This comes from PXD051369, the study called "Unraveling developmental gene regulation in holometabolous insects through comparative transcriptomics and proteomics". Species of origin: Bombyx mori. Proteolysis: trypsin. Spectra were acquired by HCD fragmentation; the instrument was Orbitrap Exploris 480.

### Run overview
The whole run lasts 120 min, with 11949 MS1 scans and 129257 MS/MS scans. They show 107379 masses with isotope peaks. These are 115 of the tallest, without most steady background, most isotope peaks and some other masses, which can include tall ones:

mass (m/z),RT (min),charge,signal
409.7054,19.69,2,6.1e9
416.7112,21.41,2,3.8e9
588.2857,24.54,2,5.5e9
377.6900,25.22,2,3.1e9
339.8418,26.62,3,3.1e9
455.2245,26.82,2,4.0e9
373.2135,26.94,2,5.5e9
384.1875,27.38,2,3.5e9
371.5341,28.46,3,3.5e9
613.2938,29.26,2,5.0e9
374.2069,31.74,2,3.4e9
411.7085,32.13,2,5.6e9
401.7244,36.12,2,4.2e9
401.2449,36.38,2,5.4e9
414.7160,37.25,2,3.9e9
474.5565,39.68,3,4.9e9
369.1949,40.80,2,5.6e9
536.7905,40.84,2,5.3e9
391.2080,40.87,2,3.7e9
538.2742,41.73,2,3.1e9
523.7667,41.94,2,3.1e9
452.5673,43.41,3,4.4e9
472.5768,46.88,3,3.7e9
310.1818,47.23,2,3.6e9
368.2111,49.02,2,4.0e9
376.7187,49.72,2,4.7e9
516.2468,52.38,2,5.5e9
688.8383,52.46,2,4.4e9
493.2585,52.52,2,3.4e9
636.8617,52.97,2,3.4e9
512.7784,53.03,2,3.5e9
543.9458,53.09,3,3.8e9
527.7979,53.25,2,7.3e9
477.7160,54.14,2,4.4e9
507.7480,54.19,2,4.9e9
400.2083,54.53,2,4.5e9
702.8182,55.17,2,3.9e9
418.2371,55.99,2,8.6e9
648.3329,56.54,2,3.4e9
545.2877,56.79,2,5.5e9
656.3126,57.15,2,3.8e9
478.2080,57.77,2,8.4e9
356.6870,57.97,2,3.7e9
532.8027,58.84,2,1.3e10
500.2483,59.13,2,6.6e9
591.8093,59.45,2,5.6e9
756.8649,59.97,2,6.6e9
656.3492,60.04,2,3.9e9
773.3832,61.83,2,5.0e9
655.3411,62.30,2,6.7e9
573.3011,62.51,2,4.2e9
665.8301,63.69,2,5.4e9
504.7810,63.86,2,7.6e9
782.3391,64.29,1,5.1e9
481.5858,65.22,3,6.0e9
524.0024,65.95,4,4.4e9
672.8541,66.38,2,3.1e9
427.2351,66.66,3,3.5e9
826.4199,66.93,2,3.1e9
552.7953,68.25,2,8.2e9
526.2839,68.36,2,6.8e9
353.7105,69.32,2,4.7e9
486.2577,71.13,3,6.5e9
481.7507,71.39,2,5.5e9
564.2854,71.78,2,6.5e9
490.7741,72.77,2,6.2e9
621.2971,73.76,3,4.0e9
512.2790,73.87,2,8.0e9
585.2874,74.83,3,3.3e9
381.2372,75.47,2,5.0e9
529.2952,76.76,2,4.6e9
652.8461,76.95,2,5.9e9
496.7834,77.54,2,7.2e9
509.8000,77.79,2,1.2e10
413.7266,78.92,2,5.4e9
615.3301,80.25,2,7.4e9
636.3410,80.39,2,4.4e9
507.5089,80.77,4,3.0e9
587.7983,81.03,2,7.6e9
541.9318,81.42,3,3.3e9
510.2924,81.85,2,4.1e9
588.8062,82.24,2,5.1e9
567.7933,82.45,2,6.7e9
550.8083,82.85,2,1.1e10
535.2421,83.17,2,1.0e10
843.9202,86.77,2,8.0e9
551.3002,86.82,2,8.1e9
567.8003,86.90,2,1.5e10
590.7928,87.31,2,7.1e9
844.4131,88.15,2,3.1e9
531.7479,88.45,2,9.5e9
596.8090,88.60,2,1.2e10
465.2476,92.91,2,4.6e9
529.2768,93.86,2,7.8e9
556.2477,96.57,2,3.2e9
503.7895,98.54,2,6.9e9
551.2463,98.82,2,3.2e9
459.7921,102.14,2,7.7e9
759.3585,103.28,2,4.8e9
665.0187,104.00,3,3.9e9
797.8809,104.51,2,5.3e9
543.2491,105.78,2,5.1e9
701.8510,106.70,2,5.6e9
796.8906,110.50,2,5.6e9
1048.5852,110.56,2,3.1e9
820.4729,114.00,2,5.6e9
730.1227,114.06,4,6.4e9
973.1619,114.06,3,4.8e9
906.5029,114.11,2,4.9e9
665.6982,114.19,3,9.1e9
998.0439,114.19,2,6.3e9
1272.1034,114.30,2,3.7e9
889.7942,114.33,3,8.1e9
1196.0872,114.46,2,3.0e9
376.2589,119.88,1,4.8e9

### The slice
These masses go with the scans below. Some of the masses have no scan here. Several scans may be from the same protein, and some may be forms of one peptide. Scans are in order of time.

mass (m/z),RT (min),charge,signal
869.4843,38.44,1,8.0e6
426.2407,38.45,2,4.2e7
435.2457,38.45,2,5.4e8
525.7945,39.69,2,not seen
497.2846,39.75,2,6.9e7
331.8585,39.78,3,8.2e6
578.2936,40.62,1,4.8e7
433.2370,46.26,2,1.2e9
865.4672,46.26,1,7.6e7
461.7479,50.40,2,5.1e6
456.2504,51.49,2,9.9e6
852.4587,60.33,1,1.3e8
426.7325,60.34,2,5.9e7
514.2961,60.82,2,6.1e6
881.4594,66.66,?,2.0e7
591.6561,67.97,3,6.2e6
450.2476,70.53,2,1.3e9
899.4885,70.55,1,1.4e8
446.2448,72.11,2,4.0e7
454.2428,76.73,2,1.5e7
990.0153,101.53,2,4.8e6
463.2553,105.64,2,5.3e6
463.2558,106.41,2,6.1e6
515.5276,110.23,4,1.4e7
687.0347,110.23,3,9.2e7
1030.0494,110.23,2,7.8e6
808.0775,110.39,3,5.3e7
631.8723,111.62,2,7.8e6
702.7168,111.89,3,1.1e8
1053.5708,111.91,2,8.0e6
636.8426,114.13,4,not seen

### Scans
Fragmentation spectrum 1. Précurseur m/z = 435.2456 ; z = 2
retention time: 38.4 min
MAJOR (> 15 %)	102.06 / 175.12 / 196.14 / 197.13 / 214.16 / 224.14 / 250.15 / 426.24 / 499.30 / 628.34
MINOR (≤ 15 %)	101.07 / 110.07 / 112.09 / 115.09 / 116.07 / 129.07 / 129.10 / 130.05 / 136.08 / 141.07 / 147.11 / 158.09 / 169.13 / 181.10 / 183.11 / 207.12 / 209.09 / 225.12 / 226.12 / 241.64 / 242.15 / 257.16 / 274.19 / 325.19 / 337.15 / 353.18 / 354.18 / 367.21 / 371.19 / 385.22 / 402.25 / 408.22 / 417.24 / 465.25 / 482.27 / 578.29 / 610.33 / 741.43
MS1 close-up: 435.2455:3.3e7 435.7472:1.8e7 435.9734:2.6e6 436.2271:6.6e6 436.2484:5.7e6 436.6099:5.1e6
Marked peaks: y1+ +R (175.12); y2+ +V (274.19); y3+ +Q (402.25); y4+ +P (499.30); y4++ (250.15); y5+ +E (628.34); y6+ +L (741.43); b2+ +QL (242.15); b3+ +E (371.19); y1-NH3+ (158.09); y2-NH3+ (257.16); y3-NH3+ (385.22); y4-NH3+ (482.27); y4-NH3++ (241.64); y5-H2O+ (610.33); b2-H2O+ (224.14); b2-NH3+ (225.12); b3-H2O+ (353.18); b5-H2O+ (578.29); a1+ (101.07); a2+ (214.16); p-H2O++ (426.24); internal PQ (226.12); internal PQV (325.19); Imm-E (102.06); Imm-R-NH3 (112.09)
Best hit: QLEPQVR
Posterior probability: 99%

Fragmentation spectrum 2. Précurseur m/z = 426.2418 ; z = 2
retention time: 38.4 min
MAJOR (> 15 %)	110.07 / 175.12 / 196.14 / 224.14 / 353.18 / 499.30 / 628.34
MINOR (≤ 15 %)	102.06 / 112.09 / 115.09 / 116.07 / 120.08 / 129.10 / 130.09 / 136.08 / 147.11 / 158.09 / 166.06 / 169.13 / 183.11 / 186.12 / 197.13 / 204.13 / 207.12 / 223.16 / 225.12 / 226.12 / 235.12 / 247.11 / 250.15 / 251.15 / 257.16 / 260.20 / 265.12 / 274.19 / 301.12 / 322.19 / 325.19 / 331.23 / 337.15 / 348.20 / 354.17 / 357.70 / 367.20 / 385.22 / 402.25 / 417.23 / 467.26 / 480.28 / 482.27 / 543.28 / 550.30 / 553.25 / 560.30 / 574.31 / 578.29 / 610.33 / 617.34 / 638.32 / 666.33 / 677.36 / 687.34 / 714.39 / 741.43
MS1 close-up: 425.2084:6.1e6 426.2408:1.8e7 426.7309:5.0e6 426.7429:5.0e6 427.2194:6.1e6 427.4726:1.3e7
Marked peaks: no assignments
Best hit: none found

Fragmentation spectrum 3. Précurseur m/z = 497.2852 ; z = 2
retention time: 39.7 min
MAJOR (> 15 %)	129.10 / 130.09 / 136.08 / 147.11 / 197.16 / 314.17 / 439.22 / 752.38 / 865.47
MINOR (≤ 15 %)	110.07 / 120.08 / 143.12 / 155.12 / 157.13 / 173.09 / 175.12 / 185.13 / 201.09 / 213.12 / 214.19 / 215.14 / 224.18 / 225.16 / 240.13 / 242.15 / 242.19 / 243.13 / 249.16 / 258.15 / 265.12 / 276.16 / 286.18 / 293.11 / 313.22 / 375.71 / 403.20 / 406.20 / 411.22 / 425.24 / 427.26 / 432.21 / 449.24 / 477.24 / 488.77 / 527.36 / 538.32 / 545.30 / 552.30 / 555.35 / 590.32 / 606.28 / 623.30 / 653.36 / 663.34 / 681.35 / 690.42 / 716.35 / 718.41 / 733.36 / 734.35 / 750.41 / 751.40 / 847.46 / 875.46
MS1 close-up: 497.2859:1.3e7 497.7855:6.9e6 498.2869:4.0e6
Marked peaks: y1+ +K (147.11); y2+ +E (276.16); y3+ +Y (439.22); y4+ +L (552.30); y5+ +E (681.35); y6+ +A (752.38); y7+ +I (865.47); b2+ +KI (242.19); b3+ +A (313.22); b5+ +EL (555.35); b6+ +Y (718.41); b7+ +E (847.46); y1-H2O+ (129.10); y1-NH3+ (130.09); y2-H2O+ (258.15); y5-H2O+ (663.34); b2-H2O+ (224.18); b2-NH3+ (225.16); b4-NH3+ (425.24); b4-NH3++ (213.12); b5-NH3+ (538.32); a2+ (214.19); a5+ (527.36); a6+ (690.42); p-NH3++ (488.77); internal IA-CO (157.13); internal AE-CO (173.09); internal IA (185.13); internal AE (201.09); internal EL-CO (215.14); internal EL (243.13); internal YE-CO (265.12); internal YE (293.11); internal IAE (314.17); internal ELY (406.20); internal IAEL (427.26); internal AELY (477.24); Imm-Y (136.08)
Best hit: KIAELYEK
Posterior probability: 99%

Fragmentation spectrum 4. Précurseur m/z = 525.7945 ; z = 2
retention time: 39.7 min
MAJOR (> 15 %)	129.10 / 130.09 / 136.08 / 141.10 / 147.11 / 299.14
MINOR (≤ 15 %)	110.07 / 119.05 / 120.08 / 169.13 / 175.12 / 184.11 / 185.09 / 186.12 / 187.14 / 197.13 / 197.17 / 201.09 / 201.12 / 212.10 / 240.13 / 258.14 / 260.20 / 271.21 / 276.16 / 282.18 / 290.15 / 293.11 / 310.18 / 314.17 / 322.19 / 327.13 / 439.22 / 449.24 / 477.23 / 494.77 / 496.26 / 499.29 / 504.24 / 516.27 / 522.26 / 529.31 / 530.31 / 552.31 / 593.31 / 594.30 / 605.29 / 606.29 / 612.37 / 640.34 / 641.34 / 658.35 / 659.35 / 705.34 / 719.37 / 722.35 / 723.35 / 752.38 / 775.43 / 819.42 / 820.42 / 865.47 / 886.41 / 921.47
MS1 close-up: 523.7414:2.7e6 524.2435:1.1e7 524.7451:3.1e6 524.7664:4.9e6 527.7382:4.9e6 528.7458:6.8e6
Against scan 3, the neutral mass is about 57.02 Da heavier. Recurring here: that scan's y1+, y2+, y3+, y4+, y6+ and y7+. Shifted by that mass: that scan's b5+ to 612.37, b6+ to 775.43.
Marked peaks: y1+ +K (147.11); y2+ +E (276.16); y3+ +Y (439.22); y4+ +L (552.31); y6+ +AE (752.38); y7+ +I (865.47); b4+ (499.29); b5+ +L (612.37); b6+ +Y (775.43); y1-H2O+ (129.10); y1-NH3+ (130.09); y2-H2O+ (258.14); b2-NH3+ (282.18); a2+ (271.21); internal AE (201.09); internal YE (293.11); internal IAE (314.17); internal AELY (477.23); Imm-Y (136.08)
Best hit: K[Carbamidomethyl]IAELYEK
Posterior probability: 75%
Alternatives: [Carbamidomethyl]-KIAELYEK (15%)
The doubt is over which residue is modified.

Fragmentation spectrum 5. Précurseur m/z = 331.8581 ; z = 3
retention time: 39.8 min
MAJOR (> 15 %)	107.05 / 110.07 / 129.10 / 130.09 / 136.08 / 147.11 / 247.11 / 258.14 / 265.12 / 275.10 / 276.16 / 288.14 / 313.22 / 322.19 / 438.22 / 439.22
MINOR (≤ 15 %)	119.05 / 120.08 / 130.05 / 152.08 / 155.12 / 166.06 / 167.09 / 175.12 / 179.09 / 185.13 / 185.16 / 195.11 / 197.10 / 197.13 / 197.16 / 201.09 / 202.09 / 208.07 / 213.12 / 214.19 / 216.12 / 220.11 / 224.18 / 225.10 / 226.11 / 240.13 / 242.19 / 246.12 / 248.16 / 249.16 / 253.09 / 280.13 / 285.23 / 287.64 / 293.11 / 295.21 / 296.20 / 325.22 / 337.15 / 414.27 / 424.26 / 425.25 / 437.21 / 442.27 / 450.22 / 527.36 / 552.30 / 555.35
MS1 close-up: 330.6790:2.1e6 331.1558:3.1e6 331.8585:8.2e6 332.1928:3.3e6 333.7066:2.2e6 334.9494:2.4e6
The same neutral mass as scan 3, at another charge and at about the same time. Recurring here: scan 3's b2+, b3+, b5+, y1+, y2+, y3+ and y4+.
Marked peaks: y1+ +K (147.11); y2+ +E (276.16); y3+ +Y (439.22); y3++ (220.11); y4+ +L (552.30); b2+ +KI (242.19); b3+ +A (313.22); b4+ +E (442.27); b5+ +L (555.35); y1-H2O+ (129.10); y1-NH3+ (130.09); y2-H2O+ (258.14); b2-H2O+ (224.18); b3-H2O+ (295.21); b3-NH3+ (296.20); b4-H2O+ (424.26); b4-NH3++ (213.12); a2+ (214.19); a3+ (285.23); a4+ (414.27); a5+ (527.36); internal IA (185.13); internal AE (201.09); internal YE-CO (265.12); internal YE-H2O (275.10); internal YE (293.11); Imm-Y (136.08)
Best hit: KIAELYEK
Posterior probability: 99%

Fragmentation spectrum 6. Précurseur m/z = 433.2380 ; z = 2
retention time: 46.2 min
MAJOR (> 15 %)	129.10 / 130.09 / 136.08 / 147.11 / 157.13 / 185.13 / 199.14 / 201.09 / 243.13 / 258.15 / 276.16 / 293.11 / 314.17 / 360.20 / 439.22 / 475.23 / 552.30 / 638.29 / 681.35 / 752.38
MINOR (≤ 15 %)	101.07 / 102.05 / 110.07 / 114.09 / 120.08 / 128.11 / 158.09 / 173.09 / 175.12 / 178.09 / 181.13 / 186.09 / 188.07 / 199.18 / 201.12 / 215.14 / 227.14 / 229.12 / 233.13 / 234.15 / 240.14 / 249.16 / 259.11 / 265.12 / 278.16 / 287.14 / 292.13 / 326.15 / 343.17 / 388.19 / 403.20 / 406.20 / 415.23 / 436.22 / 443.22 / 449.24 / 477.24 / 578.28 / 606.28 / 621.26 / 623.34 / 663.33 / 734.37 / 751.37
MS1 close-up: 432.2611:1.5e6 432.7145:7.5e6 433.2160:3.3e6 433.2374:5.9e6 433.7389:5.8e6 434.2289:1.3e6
Against scan 5, this peptide measures about 128.09 Da lighter. The peaks in common include scan 5's y1+, y2+, y3+ and y4+. Shifted by that mass: scan 5's b3+ to 185.13 (b2+ here), b4+ to 314.17 (b3+ here).
Marked peaks: y1+ +K (147.11); y2+ +E (276.16); y3+ +Y (439.22); y4+ +L (552.30); y5+ +E (681.35); y6+ +A (752.38); b2+ +IA (185.13); b3+ +E (314.17); y1-H2O+ (129.10); y1-NH3+ (130.09); y2-H2O+ (258.15); y5-H2O+ (663.33); y6-H2O+ (734.37); a2+ (157.13); internal AE-CO (173.09); internal AE (201.09); internal EL-CO (215.14); internal EL (243.13); internal YE-CO (265.12); internal YE (293.11); internal ELY-H2O (388.19); internal ELY (406.20); internal AELY (477.24); Imm-E (102.05); Imm-Y (136.08)
Best hit: IAELYEK
Posterior probability: 99%

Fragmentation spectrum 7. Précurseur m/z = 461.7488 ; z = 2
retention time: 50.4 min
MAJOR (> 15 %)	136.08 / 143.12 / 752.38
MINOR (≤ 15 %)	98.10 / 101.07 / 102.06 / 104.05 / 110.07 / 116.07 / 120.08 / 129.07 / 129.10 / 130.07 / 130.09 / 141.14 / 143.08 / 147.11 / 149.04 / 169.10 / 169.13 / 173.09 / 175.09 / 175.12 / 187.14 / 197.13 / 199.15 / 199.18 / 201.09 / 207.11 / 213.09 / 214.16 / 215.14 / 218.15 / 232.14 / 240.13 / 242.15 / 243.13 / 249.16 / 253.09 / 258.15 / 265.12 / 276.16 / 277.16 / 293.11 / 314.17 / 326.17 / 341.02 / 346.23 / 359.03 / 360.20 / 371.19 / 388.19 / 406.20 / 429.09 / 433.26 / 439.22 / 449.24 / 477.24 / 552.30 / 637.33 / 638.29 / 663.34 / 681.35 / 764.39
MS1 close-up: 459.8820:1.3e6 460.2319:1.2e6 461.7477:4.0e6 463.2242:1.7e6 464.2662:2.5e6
Against scan 6, this peptide measures about 57.02 Da heavier. Shared peaks include scan 6's y1+, y2+, y3+, y4+, y5+ and y6+. Shifted by that mass: scan 6's b2+ to 242.15, b3+ to 371.19.
Marked peaks: y1+ +K (147.11); y2+ +E (276.16); y3+ +Y (439.22); y4+ +L (552.30); y5+ +E (681.35); y6+ +A (752.38); b2+ +[Carbamidomethyl]-IA (242.15); b3+ +E (371.19); y1-H2O+ (129.10); y1-NH3+ (130.09); y2-H2O+ (258.15); y5-H2O+ (663.34); a1+ (143.12); a2+ (214.16); internal AE-CO (173.09); internal AE (201.09); internal EL-CO (215.14); internal EL (243.13); internal LY-CO (249.16); internal YE-CO (265.12); internal LY (277.16); internal YE (293.11); internal AEL (314.17); internal ELY-H2O (388.19); internal ELY (406.20); internal AELY (477.24); Imm-E (102.06); Imm-Y (136.08)
Best hit: [Carbamidomethyl]-IAELYEK
Posterior probability: 90%

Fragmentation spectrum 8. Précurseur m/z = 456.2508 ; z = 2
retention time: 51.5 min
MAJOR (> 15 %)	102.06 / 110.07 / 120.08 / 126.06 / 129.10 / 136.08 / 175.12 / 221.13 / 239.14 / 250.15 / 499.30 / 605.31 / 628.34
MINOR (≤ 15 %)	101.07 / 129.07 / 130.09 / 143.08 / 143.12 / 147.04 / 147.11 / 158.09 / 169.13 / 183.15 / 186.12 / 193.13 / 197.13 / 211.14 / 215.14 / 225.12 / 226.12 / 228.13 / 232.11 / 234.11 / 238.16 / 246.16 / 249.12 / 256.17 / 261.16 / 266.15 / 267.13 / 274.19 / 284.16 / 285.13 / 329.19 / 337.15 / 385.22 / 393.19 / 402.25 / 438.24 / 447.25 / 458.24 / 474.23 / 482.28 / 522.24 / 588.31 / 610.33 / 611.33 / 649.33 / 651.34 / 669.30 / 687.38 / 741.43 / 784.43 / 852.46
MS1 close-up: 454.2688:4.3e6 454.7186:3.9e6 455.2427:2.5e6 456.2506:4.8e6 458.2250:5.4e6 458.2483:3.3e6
Compared with scan 1, this peptide measures about 42.01 Da heavier. Recurring here: scan 1's y1+, y2+, y3+, y4+, y4++, y5+ and y6+. Moved by the same mass: that scan's b2+ to 284.16.
Marked peaks: y1+ +R (175.12); y2+ +V (274.19); y3+ +Q (402.25); y4+ +P (499.30); y4++ (250.15); y5+ +E (628.34); y6+ +L (741.43); b2+ +[Acetyl]-QL (284.16); y1-NH3+ (158.09); y3-NH3+ (385.22); y4-NH3+ (482.28); y5-H2O+ (610.33); b2-H2O+ (266.15); b2-NH3+ (267.13); a1+ (143.08); a2+ (256.17); p-H2O++ (447.25); Imm-Q (101.07); Imm-E (102.06)
Best hit: [Acetyl]-QLEPQVR
Posterior probability: 85%

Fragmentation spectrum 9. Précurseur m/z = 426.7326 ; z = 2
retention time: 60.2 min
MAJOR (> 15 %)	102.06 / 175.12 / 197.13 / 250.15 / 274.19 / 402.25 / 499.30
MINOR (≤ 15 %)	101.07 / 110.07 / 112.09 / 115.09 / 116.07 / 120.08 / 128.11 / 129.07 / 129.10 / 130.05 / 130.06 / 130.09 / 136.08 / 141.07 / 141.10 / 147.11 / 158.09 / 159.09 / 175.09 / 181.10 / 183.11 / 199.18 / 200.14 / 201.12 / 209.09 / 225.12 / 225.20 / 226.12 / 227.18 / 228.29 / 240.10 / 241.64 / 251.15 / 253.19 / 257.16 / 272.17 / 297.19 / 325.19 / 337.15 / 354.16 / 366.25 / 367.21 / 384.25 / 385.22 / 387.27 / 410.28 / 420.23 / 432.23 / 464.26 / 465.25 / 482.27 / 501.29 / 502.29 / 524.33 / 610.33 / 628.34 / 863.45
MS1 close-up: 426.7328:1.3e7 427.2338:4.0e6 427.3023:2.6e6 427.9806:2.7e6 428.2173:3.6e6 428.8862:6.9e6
Against scan 1, this peptide measures about 17.03 Da lighter. Shared peaks include that scan's y1+, y2+, y3+, y4+, y4++ and y5+. Shifted by that mass: scan 1's b2+ to 225.12, b3+ to 354.16.
Marked peaks: y1+ +R (175.12); y2+ +V (274.19); y3+ +Q (402.25); y4+ +P (499.30); y4++ (250.15); y5+ +E (628.34); b2+ +[Gln->pyro-Glu]-QL (225.12); b3+ +E (354.16); y1-NH3+ (158.09); y2-NH3+ (257.16); y3-NH3+ (385.22); y4-NH3+ (482.27); y4-NH3++ (241.64); y5-H2O+ (610.33); a2+ (197.13); internal PQ (226.12); internal PQV (325.19); Imm-Q (101.07); Imm-E (102.06); Imm-R-NH3 (112.09)
Best hit: [Gln->pyro-Glu]-QLEPQVR
Posterior probability: 98%

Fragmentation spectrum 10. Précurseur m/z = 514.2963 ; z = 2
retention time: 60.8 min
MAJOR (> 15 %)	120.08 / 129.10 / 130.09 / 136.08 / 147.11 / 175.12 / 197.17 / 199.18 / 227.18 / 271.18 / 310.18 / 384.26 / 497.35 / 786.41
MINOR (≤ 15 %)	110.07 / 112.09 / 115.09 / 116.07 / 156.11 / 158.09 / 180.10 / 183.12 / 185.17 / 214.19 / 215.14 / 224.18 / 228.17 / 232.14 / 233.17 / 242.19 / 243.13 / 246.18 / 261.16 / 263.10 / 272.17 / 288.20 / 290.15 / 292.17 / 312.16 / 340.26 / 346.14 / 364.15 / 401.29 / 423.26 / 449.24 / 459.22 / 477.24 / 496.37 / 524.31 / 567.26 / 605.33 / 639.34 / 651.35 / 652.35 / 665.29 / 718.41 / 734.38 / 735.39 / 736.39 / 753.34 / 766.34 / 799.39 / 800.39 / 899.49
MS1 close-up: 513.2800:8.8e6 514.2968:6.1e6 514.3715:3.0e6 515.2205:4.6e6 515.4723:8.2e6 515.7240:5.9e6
Marked peaks: y1+ +K (147.11); y2+ +Y (310.18); y3+ +I (423.26); y4+ +T (524.31); y5+ +D (639.34); y6+ +F (786.41); y7+ +I (899.49); b2+ +KI (242.19); b5+ +FDT (605.33); b6+ +I (718.41); y1-H2O+ (129.10); y1-NH3+ (130.09); y2-H2O+ (292.17); b2-H2O+ (224.18); a2+ (214.19); internal FDT-H2O (346.14); internal FDT (364.15); internal IFDT (477.24); Imm-F (120.08); Imm-Y (136.08)
Best hit: KIFDTIYK
Posterior probability: 99%

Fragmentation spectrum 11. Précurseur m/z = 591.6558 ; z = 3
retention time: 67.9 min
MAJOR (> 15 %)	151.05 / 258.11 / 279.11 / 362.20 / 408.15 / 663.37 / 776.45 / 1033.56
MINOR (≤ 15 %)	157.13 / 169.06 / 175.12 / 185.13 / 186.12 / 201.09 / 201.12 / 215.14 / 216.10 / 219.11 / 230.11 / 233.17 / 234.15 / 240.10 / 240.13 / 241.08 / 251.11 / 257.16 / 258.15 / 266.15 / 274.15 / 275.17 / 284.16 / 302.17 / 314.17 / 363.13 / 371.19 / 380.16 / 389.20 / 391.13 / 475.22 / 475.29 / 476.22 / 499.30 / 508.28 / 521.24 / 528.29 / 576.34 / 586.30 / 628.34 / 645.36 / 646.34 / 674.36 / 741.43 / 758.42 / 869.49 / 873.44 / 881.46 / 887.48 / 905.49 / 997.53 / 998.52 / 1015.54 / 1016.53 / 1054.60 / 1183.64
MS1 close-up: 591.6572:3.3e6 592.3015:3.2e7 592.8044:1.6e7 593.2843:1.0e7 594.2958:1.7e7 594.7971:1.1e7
Marked peaks: y1+ +R (175.12); y4+ +PQV (499.30); y5+ +E (628.34); y6+ +L (741.43); y7+ +Q (869.49); y8+ +K[Carbamidomethyl] (1054.60); y9+ +E (1183.64); b2+ +IA (185.13); b3+ +E (314.17); y2-NH3+ (257.16); a2+ (157.13)
Best hit: IAELYEK[Carbamidomethyl]QLEPQVR
Posterior probability: 40%

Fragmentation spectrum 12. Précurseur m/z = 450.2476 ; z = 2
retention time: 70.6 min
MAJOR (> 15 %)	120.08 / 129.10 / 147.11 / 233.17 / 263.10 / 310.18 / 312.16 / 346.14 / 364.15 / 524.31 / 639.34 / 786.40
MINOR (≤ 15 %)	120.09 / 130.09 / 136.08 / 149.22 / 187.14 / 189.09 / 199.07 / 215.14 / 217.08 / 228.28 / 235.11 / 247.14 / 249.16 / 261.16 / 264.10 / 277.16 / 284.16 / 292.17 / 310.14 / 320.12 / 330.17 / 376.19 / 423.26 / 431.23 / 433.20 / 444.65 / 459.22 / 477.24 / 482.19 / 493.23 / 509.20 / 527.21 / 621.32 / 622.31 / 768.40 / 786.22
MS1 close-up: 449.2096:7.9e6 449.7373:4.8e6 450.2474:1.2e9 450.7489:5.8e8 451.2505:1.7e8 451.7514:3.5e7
Compared with scan 10, the neutral mass is about 128.10 Da lighter. The peaks in common include that scan's y1+, y2+, y3+, y4+, y5+ and y6+. Shifted by that mass: scan 10's b5+ to 477.24 (b4+ here).
Marked peaks: y1+ +K (147.11); y2+ +Y (310.18); y3+ +I (423.26); y4+ +T (524.31); y5+ +D (639.34); y6+ +F (786.40); b2+ +IF (261.16); b3+ +D (376.19); b4+ +T (477.24); y1-H2O+ (129.10); y1-NH3+ (130.09); y2-H2O+ (292.17); y5-H2O+ (621.32); y5-NH3+ (622.31); y6-H2O+ (768.40); b4-H2O+ (459.22); a2+ (233.17); internal TI-CO (187.14); internal DT-CO (189.09); internal DT-H2O (199.07); internal TI (215.14); internal DT (217.08); internal FD-CO (235.11); internal IY-CO (249.16); internal FD (263.10); internal IY (277.16); internal DTI-H2O (312.16); internal DTI (330.17); internal FDT-H2O (346.14); internal FDT (364.15); internal DTIY (493.23); Imm-F (120.08); Imm-Y (136.08)
Best hit: IFDTIYK
Posterior probability: 99%

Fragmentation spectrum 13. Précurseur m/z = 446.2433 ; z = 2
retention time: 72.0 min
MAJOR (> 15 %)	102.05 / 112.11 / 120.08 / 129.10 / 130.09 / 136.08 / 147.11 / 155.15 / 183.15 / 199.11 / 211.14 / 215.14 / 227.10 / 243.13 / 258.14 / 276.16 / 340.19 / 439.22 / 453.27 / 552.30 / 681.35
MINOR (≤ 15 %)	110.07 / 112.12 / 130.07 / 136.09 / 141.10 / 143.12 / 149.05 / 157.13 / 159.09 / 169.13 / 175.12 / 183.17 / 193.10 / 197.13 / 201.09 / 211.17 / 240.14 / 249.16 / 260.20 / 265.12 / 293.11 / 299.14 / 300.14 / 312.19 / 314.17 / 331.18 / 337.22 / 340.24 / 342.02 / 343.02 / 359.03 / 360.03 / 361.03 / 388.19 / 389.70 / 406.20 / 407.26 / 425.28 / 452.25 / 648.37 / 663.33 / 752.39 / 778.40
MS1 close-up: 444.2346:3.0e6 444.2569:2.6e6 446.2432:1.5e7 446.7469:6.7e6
Against scan 6, the neutral mass is about 26.01 Da heavier. Recurring here: that scan's y1+, y2+, y3+, y4+, y5+ and y6+. Shifted by that mass: scan 6's b2+ to 211.14, b3+ to 340.19.
Marked peaks: y1+ +K (147.11); y2+ +E (276.16); y3+ +Y (439.22); y4+ +L (552.30); y5+ +E (681.35); y6+ +A (752.39); b2+ +[Delta:H(2)C(2)]-IA (211.14); b3+ +E (340.19); b4+ +L (453.27); y1-H2O+ (129.10); y1-NH3+ (130.09); y2-H2O+ (258.14); a1+ (112.11); a2+ (183.15); a3+ (312.19); a4+ (425.28); internal AE (201.09); internal EL-CO (215.14); internal EL (243.13); internal YE-CO (265.12); internal YE (293.11); internal AEL (314.17); internal ELY-H2O (388.19); internal ELY (406.20); Imm-E (102.05); Imm-Y (136.08)
Best hit: [Delta:H(2)C(2)]-IAELYEK
Posterior probability: 85%

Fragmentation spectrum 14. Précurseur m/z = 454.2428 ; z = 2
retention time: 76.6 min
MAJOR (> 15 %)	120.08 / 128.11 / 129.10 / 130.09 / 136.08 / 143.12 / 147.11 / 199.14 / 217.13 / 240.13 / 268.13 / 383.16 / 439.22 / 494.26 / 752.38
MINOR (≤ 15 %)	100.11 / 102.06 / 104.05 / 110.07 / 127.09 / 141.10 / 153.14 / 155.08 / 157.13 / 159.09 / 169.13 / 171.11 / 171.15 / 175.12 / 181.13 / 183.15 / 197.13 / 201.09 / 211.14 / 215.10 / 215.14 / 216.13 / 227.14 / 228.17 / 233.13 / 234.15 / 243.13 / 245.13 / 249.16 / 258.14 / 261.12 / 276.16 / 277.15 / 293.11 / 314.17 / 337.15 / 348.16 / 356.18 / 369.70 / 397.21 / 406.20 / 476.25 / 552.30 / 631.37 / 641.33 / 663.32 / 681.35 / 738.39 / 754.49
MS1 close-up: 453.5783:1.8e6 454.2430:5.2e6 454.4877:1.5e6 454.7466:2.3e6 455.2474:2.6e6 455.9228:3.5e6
Against scan 7, this peptide measures about 15.01 Da lighter. Shared peaks include that scan's y1+, y2+, y3+, y4+, y5+ and y6+. Moved by the same mass: that scan's b2+ to 227.14, b3+ to 356.18.
Marked peaks: y1+ +K (147.11); y2+ +E (276.16); y3+ +Y (439.22); y4+ +L (552.30); y5+ +E (681.35); y6+ +A (752.38); b2+ +[Acetyl]-IA (227.14); b3+ +E (356.18); y1-H2O+ (129.10); y1-NH3+ (130.09); y2-H2O+ (258.14); a1+ (128.11); a2+ (199.14); internal AEL (314.17); internal ELY (406.20); Imm-E (102.06); Imm-Y (136.08)
Best hit: [Acetyl]-IAELYEK
Posterior probability: 90%

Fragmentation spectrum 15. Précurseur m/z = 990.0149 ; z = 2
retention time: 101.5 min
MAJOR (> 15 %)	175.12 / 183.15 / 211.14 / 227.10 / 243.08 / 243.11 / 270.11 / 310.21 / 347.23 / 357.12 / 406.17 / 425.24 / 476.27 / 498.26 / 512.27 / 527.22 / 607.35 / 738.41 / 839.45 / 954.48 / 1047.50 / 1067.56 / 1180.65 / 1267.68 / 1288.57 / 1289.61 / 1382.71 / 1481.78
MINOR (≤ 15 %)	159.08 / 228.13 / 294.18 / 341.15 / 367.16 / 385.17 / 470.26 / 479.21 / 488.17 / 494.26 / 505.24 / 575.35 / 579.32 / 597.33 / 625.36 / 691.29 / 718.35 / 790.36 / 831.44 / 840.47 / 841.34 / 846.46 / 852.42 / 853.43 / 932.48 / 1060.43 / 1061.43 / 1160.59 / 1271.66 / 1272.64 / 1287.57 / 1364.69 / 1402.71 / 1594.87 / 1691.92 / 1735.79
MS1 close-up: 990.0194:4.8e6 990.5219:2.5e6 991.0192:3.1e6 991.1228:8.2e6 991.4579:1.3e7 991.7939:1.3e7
Marked peaks: y3+ +TVK (347.23); y4+ +E (476.27); y5+ +V (575.35); y6+ +Y (738.41); y7+ +T (839.45); y8+ +N[Deamidated] (954.48); y9+ +I (1067.56); y10+ +I (1180.65); y11+ +S (1267.68); y12+ +D (1382.71); y13+ +V (1481.78); y14+ +I (1594.87); y15+ +P (1691.92); y15++ (846.46); b2+ +GT (159.08); b4+ +EP (385.17); b5+ +I (498.26); b6+ +V (597.33); y12-H2O+ (1364.69); b3-H2O+ (270.11); b4-H2O+ (367.16); b6-H2O+ (579.32); a5+ (470.26); internal PI-CO (183.15); internal PI (211.14); internal EP (227.10); internal PIV (310.21); internal PIVD (425.24); internal N[Deamidated]TYV (479.21); internal PIVDS (512.27); internal PIVDSI (625.36)
Best hit: GTEPIVDSIIN[Deamidated]TYVETVK
Posterior probability: 99%

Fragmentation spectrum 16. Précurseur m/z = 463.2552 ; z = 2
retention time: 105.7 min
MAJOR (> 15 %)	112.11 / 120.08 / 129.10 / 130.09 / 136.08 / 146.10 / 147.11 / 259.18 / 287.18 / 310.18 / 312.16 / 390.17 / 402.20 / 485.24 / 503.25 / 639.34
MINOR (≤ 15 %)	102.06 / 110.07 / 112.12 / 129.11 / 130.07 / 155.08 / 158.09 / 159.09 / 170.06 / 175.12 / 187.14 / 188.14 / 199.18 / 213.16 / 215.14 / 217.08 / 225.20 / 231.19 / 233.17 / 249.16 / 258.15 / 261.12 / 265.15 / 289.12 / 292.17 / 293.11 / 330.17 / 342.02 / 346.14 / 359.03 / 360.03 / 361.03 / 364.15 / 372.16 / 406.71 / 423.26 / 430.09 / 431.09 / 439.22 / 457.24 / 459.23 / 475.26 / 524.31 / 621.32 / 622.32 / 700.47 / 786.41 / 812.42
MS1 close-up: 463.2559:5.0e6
Relative to scan 12, this peptide measures about 26.02 Da heavier. The peaks in common include that scan's y1+, y2+, y3+, y4+, y5+ and y6+. Moved by the same mass: that scan's b2+ to 287.18, b3+ to 402.20, b4+ to 503.25.
Marked peaks: y1+ +K (147.11); y2+ +Y (310.18); y3+ +I (423.26); y4+ +T (524.31); y5+ +D (639.34); y6+ +F (786.41); b2+ +[Delta:H(2)C(2)]-IF (287.18); b3+ +D (402.20); b4+ +T (503.25); y1-H2O+ (129.10); y1-NH3+ (130.09); y2-H2O+ (292.17); y5-H2O+ (621.32); b4-H2O+ (485.24); a1+ (112.11); a2+ (259.18); a4+ (475.26); internal TI-CO (187.14); internal TI (215.14); internal DT (217.08); internal DTI-H2O (312.16); internal DTI (330.17); internal FDT-H2O (346.14); internal FDT (364.15); Imm-F (120.08); Imm-Y (136.08)
Best hit: [Delta:H(2)C(2)]-IFDTIYK
Posterior probability: 90%

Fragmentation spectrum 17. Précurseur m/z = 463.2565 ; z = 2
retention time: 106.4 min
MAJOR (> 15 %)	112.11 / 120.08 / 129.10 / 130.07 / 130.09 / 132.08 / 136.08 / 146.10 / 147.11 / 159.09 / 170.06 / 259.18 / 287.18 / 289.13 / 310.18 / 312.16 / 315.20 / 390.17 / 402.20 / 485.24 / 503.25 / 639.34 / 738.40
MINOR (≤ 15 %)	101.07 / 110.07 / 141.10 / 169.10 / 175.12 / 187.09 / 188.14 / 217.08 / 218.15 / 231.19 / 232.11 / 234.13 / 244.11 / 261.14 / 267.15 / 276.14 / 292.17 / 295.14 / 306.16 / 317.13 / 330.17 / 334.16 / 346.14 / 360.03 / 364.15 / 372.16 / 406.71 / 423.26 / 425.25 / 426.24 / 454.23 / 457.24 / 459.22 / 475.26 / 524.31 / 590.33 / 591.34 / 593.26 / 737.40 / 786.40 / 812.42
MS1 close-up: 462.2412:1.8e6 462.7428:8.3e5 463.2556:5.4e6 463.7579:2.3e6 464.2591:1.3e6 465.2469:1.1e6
Same precursor as scan 16. Shared peaks include that scan's b3+, b4+, y1+, y2+, y3+, y4+, y5+ and y6+.
Marked peaks: y1+ +K (147.11); y2+ +Y (310.18); y3+ +I (423.26); y4+ +T (524.31); y5+ +D (639.34); y6+ +F (786.40); b2+ +[Delta:H(2)C(2)]-IF (287.18); b3+ +D (402.20); b4+ +T (503.25); y1-H2O+ (129.10); y1-NH3+ (130.09); y2-H2O+ (292.17); b4-H2O+ (485.24); a1+ (112.11); a2+ (259.18); a4+ (475.26); internal DT (217.08); internal DTI-H2O (312.16); internal DTI (330.17); internal FDT-H2O (346.14); internal FDT (364.15); Imm-F (120.08); Imm-Y (136.08)
Best hit: [Delta:H(2)C(2)]-IFDTIYK
Posterior probability: 90%

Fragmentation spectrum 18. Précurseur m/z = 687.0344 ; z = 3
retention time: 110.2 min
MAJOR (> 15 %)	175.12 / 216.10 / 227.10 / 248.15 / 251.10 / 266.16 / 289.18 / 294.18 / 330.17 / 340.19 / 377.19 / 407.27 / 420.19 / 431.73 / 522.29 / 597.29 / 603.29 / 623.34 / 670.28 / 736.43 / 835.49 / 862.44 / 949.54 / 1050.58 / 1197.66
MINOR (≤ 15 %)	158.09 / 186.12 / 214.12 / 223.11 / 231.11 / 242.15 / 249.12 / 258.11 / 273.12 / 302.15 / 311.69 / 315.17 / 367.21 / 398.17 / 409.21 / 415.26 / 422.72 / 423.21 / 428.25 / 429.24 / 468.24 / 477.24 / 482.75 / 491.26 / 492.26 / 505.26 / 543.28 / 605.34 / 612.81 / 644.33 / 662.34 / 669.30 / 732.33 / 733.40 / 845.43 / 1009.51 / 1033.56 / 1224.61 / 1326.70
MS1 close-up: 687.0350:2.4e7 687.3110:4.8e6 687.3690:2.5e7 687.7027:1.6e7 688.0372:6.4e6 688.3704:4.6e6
Marked peaks: y2+ +FK (294.18); y3+ +I (407.27); y4+ +D (522.29); y5+ +T (623.34); y6+ +I (736.43); y7+ +V (835.49); y8+ +N (949.54); y9+ +T (1050.58); y10+ +F (1197.66); y11+ +E (1326.70); b2+ +HK (266.16); b4+ +PE (492.26); b5+ +L (605.34); b6+ +Q (733.40); b6++ (367.21); b7+ +E (862.44); b7++ (431.73); b8+ +F (1009.51); b8++ (505.26); b10+ +TN (1224.61); b10++ (612.81); b11++ +V (662.34); y9-NH3+ (1033.56); b2-H2O+ (248.15); b7-H2O++ (422.72); b7-NH3++ (423.21); internal NV-CO (186.12); internal NV (214.12); internal TN (216.10); internal PE (227.10); internal FT-H2O (231.11); internal LQ (242.15); internal FT (249.12); internal QE (258.11); internal TNV (315.17); internal ITD (330.17); internal PEL (340.19); internal TNVI (428.25); internal VITD (429.24); internal TDIF (477.24); internal PELQE (597.29)
Best hit: HKPELQEFTNVITDIFK
Posterior probability: 99%

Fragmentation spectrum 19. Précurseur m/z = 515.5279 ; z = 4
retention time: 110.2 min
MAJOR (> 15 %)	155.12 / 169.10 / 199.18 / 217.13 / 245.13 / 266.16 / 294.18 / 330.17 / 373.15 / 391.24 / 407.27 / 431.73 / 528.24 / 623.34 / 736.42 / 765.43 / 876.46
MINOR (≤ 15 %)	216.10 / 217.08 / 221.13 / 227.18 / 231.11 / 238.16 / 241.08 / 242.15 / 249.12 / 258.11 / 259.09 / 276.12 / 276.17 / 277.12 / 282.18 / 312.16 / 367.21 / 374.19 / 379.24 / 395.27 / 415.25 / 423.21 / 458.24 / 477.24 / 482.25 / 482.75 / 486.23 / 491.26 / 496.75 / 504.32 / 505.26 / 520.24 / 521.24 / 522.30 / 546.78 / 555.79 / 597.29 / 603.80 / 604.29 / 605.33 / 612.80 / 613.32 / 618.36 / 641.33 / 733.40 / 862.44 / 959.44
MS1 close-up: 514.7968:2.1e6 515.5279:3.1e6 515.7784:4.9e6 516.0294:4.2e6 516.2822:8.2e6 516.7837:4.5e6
Same neutral mass as scan 18, at another charge and at about the same time. Shared peaks include that scan's b7++, b8++, b10++, y2+, y3+, y4+, y5+ and y6+.
Marked peaks: y2+ +FK (294.18); y3+ +I (407.27); y4+ +D (522.30); y5+ +T (623.34); y6+ +I (736.42); b2+ +HK (266.16); b5+ +PEL (605.33); b6+ +Q (733.40); b6++ (367.21); b7+ +E (862.44); b7++ (431.73); b8++ +F (505.26); b9++ +T (555.79); b10++ +N (612.80); y2-H2O+ (276.17); b7-NH3++ (423.21); b9-H2O++ (546.78); b10-H2O++ (603.80); b10-NH3++ (604.29); internal ITD (330.17); internal TDIF (477.24); internal PELQE (597.29)
Best hit: HKPELQEFTNVITDIFK
Posterior probability: 99%

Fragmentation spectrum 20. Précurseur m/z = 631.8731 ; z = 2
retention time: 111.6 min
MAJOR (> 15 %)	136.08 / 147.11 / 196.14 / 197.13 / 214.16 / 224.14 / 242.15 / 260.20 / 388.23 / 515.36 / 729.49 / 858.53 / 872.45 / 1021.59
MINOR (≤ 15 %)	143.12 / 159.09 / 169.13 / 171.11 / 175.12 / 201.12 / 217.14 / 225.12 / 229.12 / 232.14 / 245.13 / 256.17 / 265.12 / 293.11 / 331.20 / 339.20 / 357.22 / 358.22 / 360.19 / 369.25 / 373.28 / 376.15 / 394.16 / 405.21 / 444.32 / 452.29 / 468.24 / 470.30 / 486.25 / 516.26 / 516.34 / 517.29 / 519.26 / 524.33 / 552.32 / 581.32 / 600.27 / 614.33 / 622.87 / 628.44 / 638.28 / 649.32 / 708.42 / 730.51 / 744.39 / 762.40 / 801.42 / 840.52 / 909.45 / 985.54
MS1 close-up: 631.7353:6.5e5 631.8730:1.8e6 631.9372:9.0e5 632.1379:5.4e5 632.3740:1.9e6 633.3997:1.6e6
Marked peaks: y1+ +K (147.11); y2+ +L (260.20); y3+ +L (373.28); y4+ +A (444.32); y5+ +A (515.36); y6+ +L (628.44); y7+ +T (729.49); y8+ +E (858.53); y9+ +Y (1021.59); b2+ +QL (242.15); b3+ +Y (405.21); y8-H2O+ (840.52); b2-H2O+ (224.14); b2-NH3+ (225.12); b7-H2O+ (801.42); b8-H2O+ (872.45); b9-H2O+ (985.54); a2+ (214.16); p-H2O++ (622.87); internal LAA (256.17); internal YE-CO (265.12); internal YE (293.11); internal TLAA (357.22); internal LAAL (369.25); internal YET (394.16); Imm-Y (136.08)
Best hit: QLYETLAALLK
Posterior probability: 99%

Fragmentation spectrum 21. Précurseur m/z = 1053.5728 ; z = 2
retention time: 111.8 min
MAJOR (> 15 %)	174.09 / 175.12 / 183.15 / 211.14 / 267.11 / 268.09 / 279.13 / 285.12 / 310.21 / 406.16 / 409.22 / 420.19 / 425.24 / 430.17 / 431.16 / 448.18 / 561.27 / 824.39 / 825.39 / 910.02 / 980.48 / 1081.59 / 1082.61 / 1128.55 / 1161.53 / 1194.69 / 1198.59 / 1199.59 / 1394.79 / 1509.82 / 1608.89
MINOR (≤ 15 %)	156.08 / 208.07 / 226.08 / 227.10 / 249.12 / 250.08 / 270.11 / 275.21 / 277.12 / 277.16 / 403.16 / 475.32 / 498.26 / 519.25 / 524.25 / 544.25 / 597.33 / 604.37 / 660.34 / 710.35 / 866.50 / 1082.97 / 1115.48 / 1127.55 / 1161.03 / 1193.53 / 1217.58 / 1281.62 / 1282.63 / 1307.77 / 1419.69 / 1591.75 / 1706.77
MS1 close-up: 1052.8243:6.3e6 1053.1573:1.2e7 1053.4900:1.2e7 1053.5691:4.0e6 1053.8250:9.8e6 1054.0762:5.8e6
Against scan 15, this peptide measures about 127.12 Da heavier. Recurring here: scan 15's b5+ and b6+. Moved by the same mass: that scan's y8+ to 1081.59 (y9+ here), y9+ to 1194.69 (y10+ here), y10+ to 1307.77 (y11+ here), y11+ to 1394.79 (y12+ here), y12+ to 1509.82 (y13+ here).
Marked peaks: y2+ +KK (275.21); y4+ +TV (475.32); y5+ +E (604.37); y7+ +YV (866.50); y9+ +NT (1081.59); y10+ +I (1194.69); y11+ +I (1307.77); y12+ +S (1394.79); y13+ +D (1509.82); y14+ +V (1608.89); y16++ +PI (910.02); b5+ (498.26); b6+ +V (597.33); b3-H2O+ (270.11); internal PIV (310.21); internal PIVD (425.24)
Best hit: GTEPIVDSIINTYVETVKK
Posterior probability: 99%

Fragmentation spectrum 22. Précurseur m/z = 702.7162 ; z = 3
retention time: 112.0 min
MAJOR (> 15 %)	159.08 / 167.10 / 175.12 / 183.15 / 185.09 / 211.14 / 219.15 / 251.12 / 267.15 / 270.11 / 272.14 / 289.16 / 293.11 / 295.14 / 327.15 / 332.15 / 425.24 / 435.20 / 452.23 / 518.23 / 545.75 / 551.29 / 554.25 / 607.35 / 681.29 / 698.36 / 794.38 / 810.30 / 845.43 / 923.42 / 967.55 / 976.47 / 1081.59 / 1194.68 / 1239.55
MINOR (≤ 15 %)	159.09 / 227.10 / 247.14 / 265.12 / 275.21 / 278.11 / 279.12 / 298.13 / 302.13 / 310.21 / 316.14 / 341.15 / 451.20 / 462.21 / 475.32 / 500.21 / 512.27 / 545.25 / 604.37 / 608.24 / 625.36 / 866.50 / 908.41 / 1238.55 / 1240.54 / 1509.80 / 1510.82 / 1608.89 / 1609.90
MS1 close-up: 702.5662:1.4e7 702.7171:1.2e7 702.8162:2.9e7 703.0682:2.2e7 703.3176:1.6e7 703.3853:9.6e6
The same neutral mass as scan 21, in a different charge state and at about the same time. Shared peaks include scan 21's y2+, y4+, y5+, y7+, y9+, y10+, y13+ and y14+.
Marked peaks: y2+ +KK (275.21); y4+ +TV (475.32); y5+ +E (604.37); y7+ +YV (866.50); y8+ +T (967.55); y9+ +N (1081.59); y10+ +I (1194.68); y13+ +DSI (1509.80); y14+ +V (1608.89); b2+ +GT (159.08); y7-NH3++ (425.24); b3-H2O+ (270.11); y14+ M+1 (1609.90)
Best hit: GTEPIVDSIINTYVETVKK
Posterior probability: 90%

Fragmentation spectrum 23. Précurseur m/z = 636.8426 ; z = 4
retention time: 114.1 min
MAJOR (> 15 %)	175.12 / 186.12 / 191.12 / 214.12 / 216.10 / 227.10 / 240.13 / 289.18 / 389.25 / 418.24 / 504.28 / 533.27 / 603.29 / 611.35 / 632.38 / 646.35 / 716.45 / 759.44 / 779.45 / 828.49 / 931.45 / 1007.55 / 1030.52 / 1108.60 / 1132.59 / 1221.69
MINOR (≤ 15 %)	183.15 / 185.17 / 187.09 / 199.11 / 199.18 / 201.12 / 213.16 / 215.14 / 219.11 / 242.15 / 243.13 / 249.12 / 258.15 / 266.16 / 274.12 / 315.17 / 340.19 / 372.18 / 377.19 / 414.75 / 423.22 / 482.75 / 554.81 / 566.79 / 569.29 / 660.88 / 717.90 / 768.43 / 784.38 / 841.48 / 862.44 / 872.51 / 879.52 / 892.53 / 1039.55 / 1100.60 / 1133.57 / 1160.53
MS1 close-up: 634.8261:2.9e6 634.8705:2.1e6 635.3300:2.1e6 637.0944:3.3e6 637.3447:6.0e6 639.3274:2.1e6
Compared with scan 19, the neutral mass is about 485.26 Da heavier. The peaks in common include that scan's b2+ and b7+. Moved by the same mass: scan 19's y2+ to 779.45 (y6+ here), y3+ to 892.53 (y7+ here), y4+ to 1007.55 (y8+ here), y5+ to 1108.60 (y9+ here), y6+ to 1221.69 (y10+ here).
Marked peaks: y1+ +R (175.12); y3+ +LT (389.25); y4+ +D (504.28); y5+ +K (632.38); y6+ +F (779.45); y7+ +I (892.53); y8+ +D (1007.55); y9+ +T (1108.60); y9++ (554.81); y10+ +I (1221.69); y10++ (611.35); y11++ +V (660.88); y12++ +N (717.90); y13++ +T (768.43); b2+ +HK (266.16); b7+ (862.44); y3-H2O++ (186.12); b7-NH3++ (423.22); internal TNV (315.17); internal PEL (340.19)
Best hit: HKPELQEFTNVITDIFKDLTR
Posterior probability: 99%

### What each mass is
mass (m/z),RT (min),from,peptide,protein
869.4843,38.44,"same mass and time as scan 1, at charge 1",QLEPQVR,I
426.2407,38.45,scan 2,unknown,-
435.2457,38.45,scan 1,QLEPQVR,I
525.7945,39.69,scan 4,K[Carbamidomethyl]IAELYEK (site uncertain),I
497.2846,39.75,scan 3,KIAELYEK,I
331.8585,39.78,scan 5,KIAELYEK,I
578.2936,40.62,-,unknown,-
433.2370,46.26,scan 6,IAELYEK,I
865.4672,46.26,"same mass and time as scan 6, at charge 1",IAELYEK,I
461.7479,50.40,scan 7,[Carbamidomethyl]-IAELYEK,I
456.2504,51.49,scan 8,[Acetyl]-QLEPQVR,I
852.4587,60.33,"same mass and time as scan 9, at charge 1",[Gln->pyro-Glu]-QLEPQVR,I
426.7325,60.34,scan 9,[Gln->pyro-Glu]-QLEPQVR,I
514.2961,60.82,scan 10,KIFDTIYK,I
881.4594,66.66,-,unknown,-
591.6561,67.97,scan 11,IAELYEK[Carbamidomethyl]QLEPQVR (only a guess),"I, if the peptide is right"
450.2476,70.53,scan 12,IFDTIYK,I
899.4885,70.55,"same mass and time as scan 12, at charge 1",IFDTIYK,I
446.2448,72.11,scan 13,[Delta:H(2)C(2)]-IAELYEK,I
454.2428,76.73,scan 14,[Acetyl]-IAELYEK,I
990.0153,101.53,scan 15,GTEPIVDSIIN[Deamidated]TYVETVK,I
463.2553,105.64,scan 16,[Delta:H(2)C(2)]-IFDTIYK,I
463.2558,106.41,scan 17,[Delta:H(2)C(2)]-IFDTIYK,I
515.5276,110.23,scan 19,HKPELQEFTNVITDIFK,I
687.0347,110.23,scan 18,HKPELQEFTNVITDIFK,I
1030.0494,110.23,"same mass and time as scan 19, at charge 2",HKPELQEFTNVITDIFK,I
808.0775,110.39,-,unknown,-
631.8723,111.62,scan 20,QLYETLAALLK,I
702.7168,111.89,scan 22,GTEPIVDSIINTYVETVKK,I
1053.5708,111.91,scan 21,GTEPIVDSIINTYVETVKK,I
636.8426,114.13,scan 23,HKPELQEFTNVITDIFKDLTR,I

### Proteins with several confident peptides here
- Scans 1, 3, 4, 5, 6, 7, 8, 9, 10, 12, 13, 14, 15, 16, 17, 18, 19, 20, 21, 22 and 23: 10 peptides of Apolipophorin protein (I, G1UIS8). These scans cover residues 2465-2516 and 2540-2560 of its 3317 residues. Scan 11 may belong here too.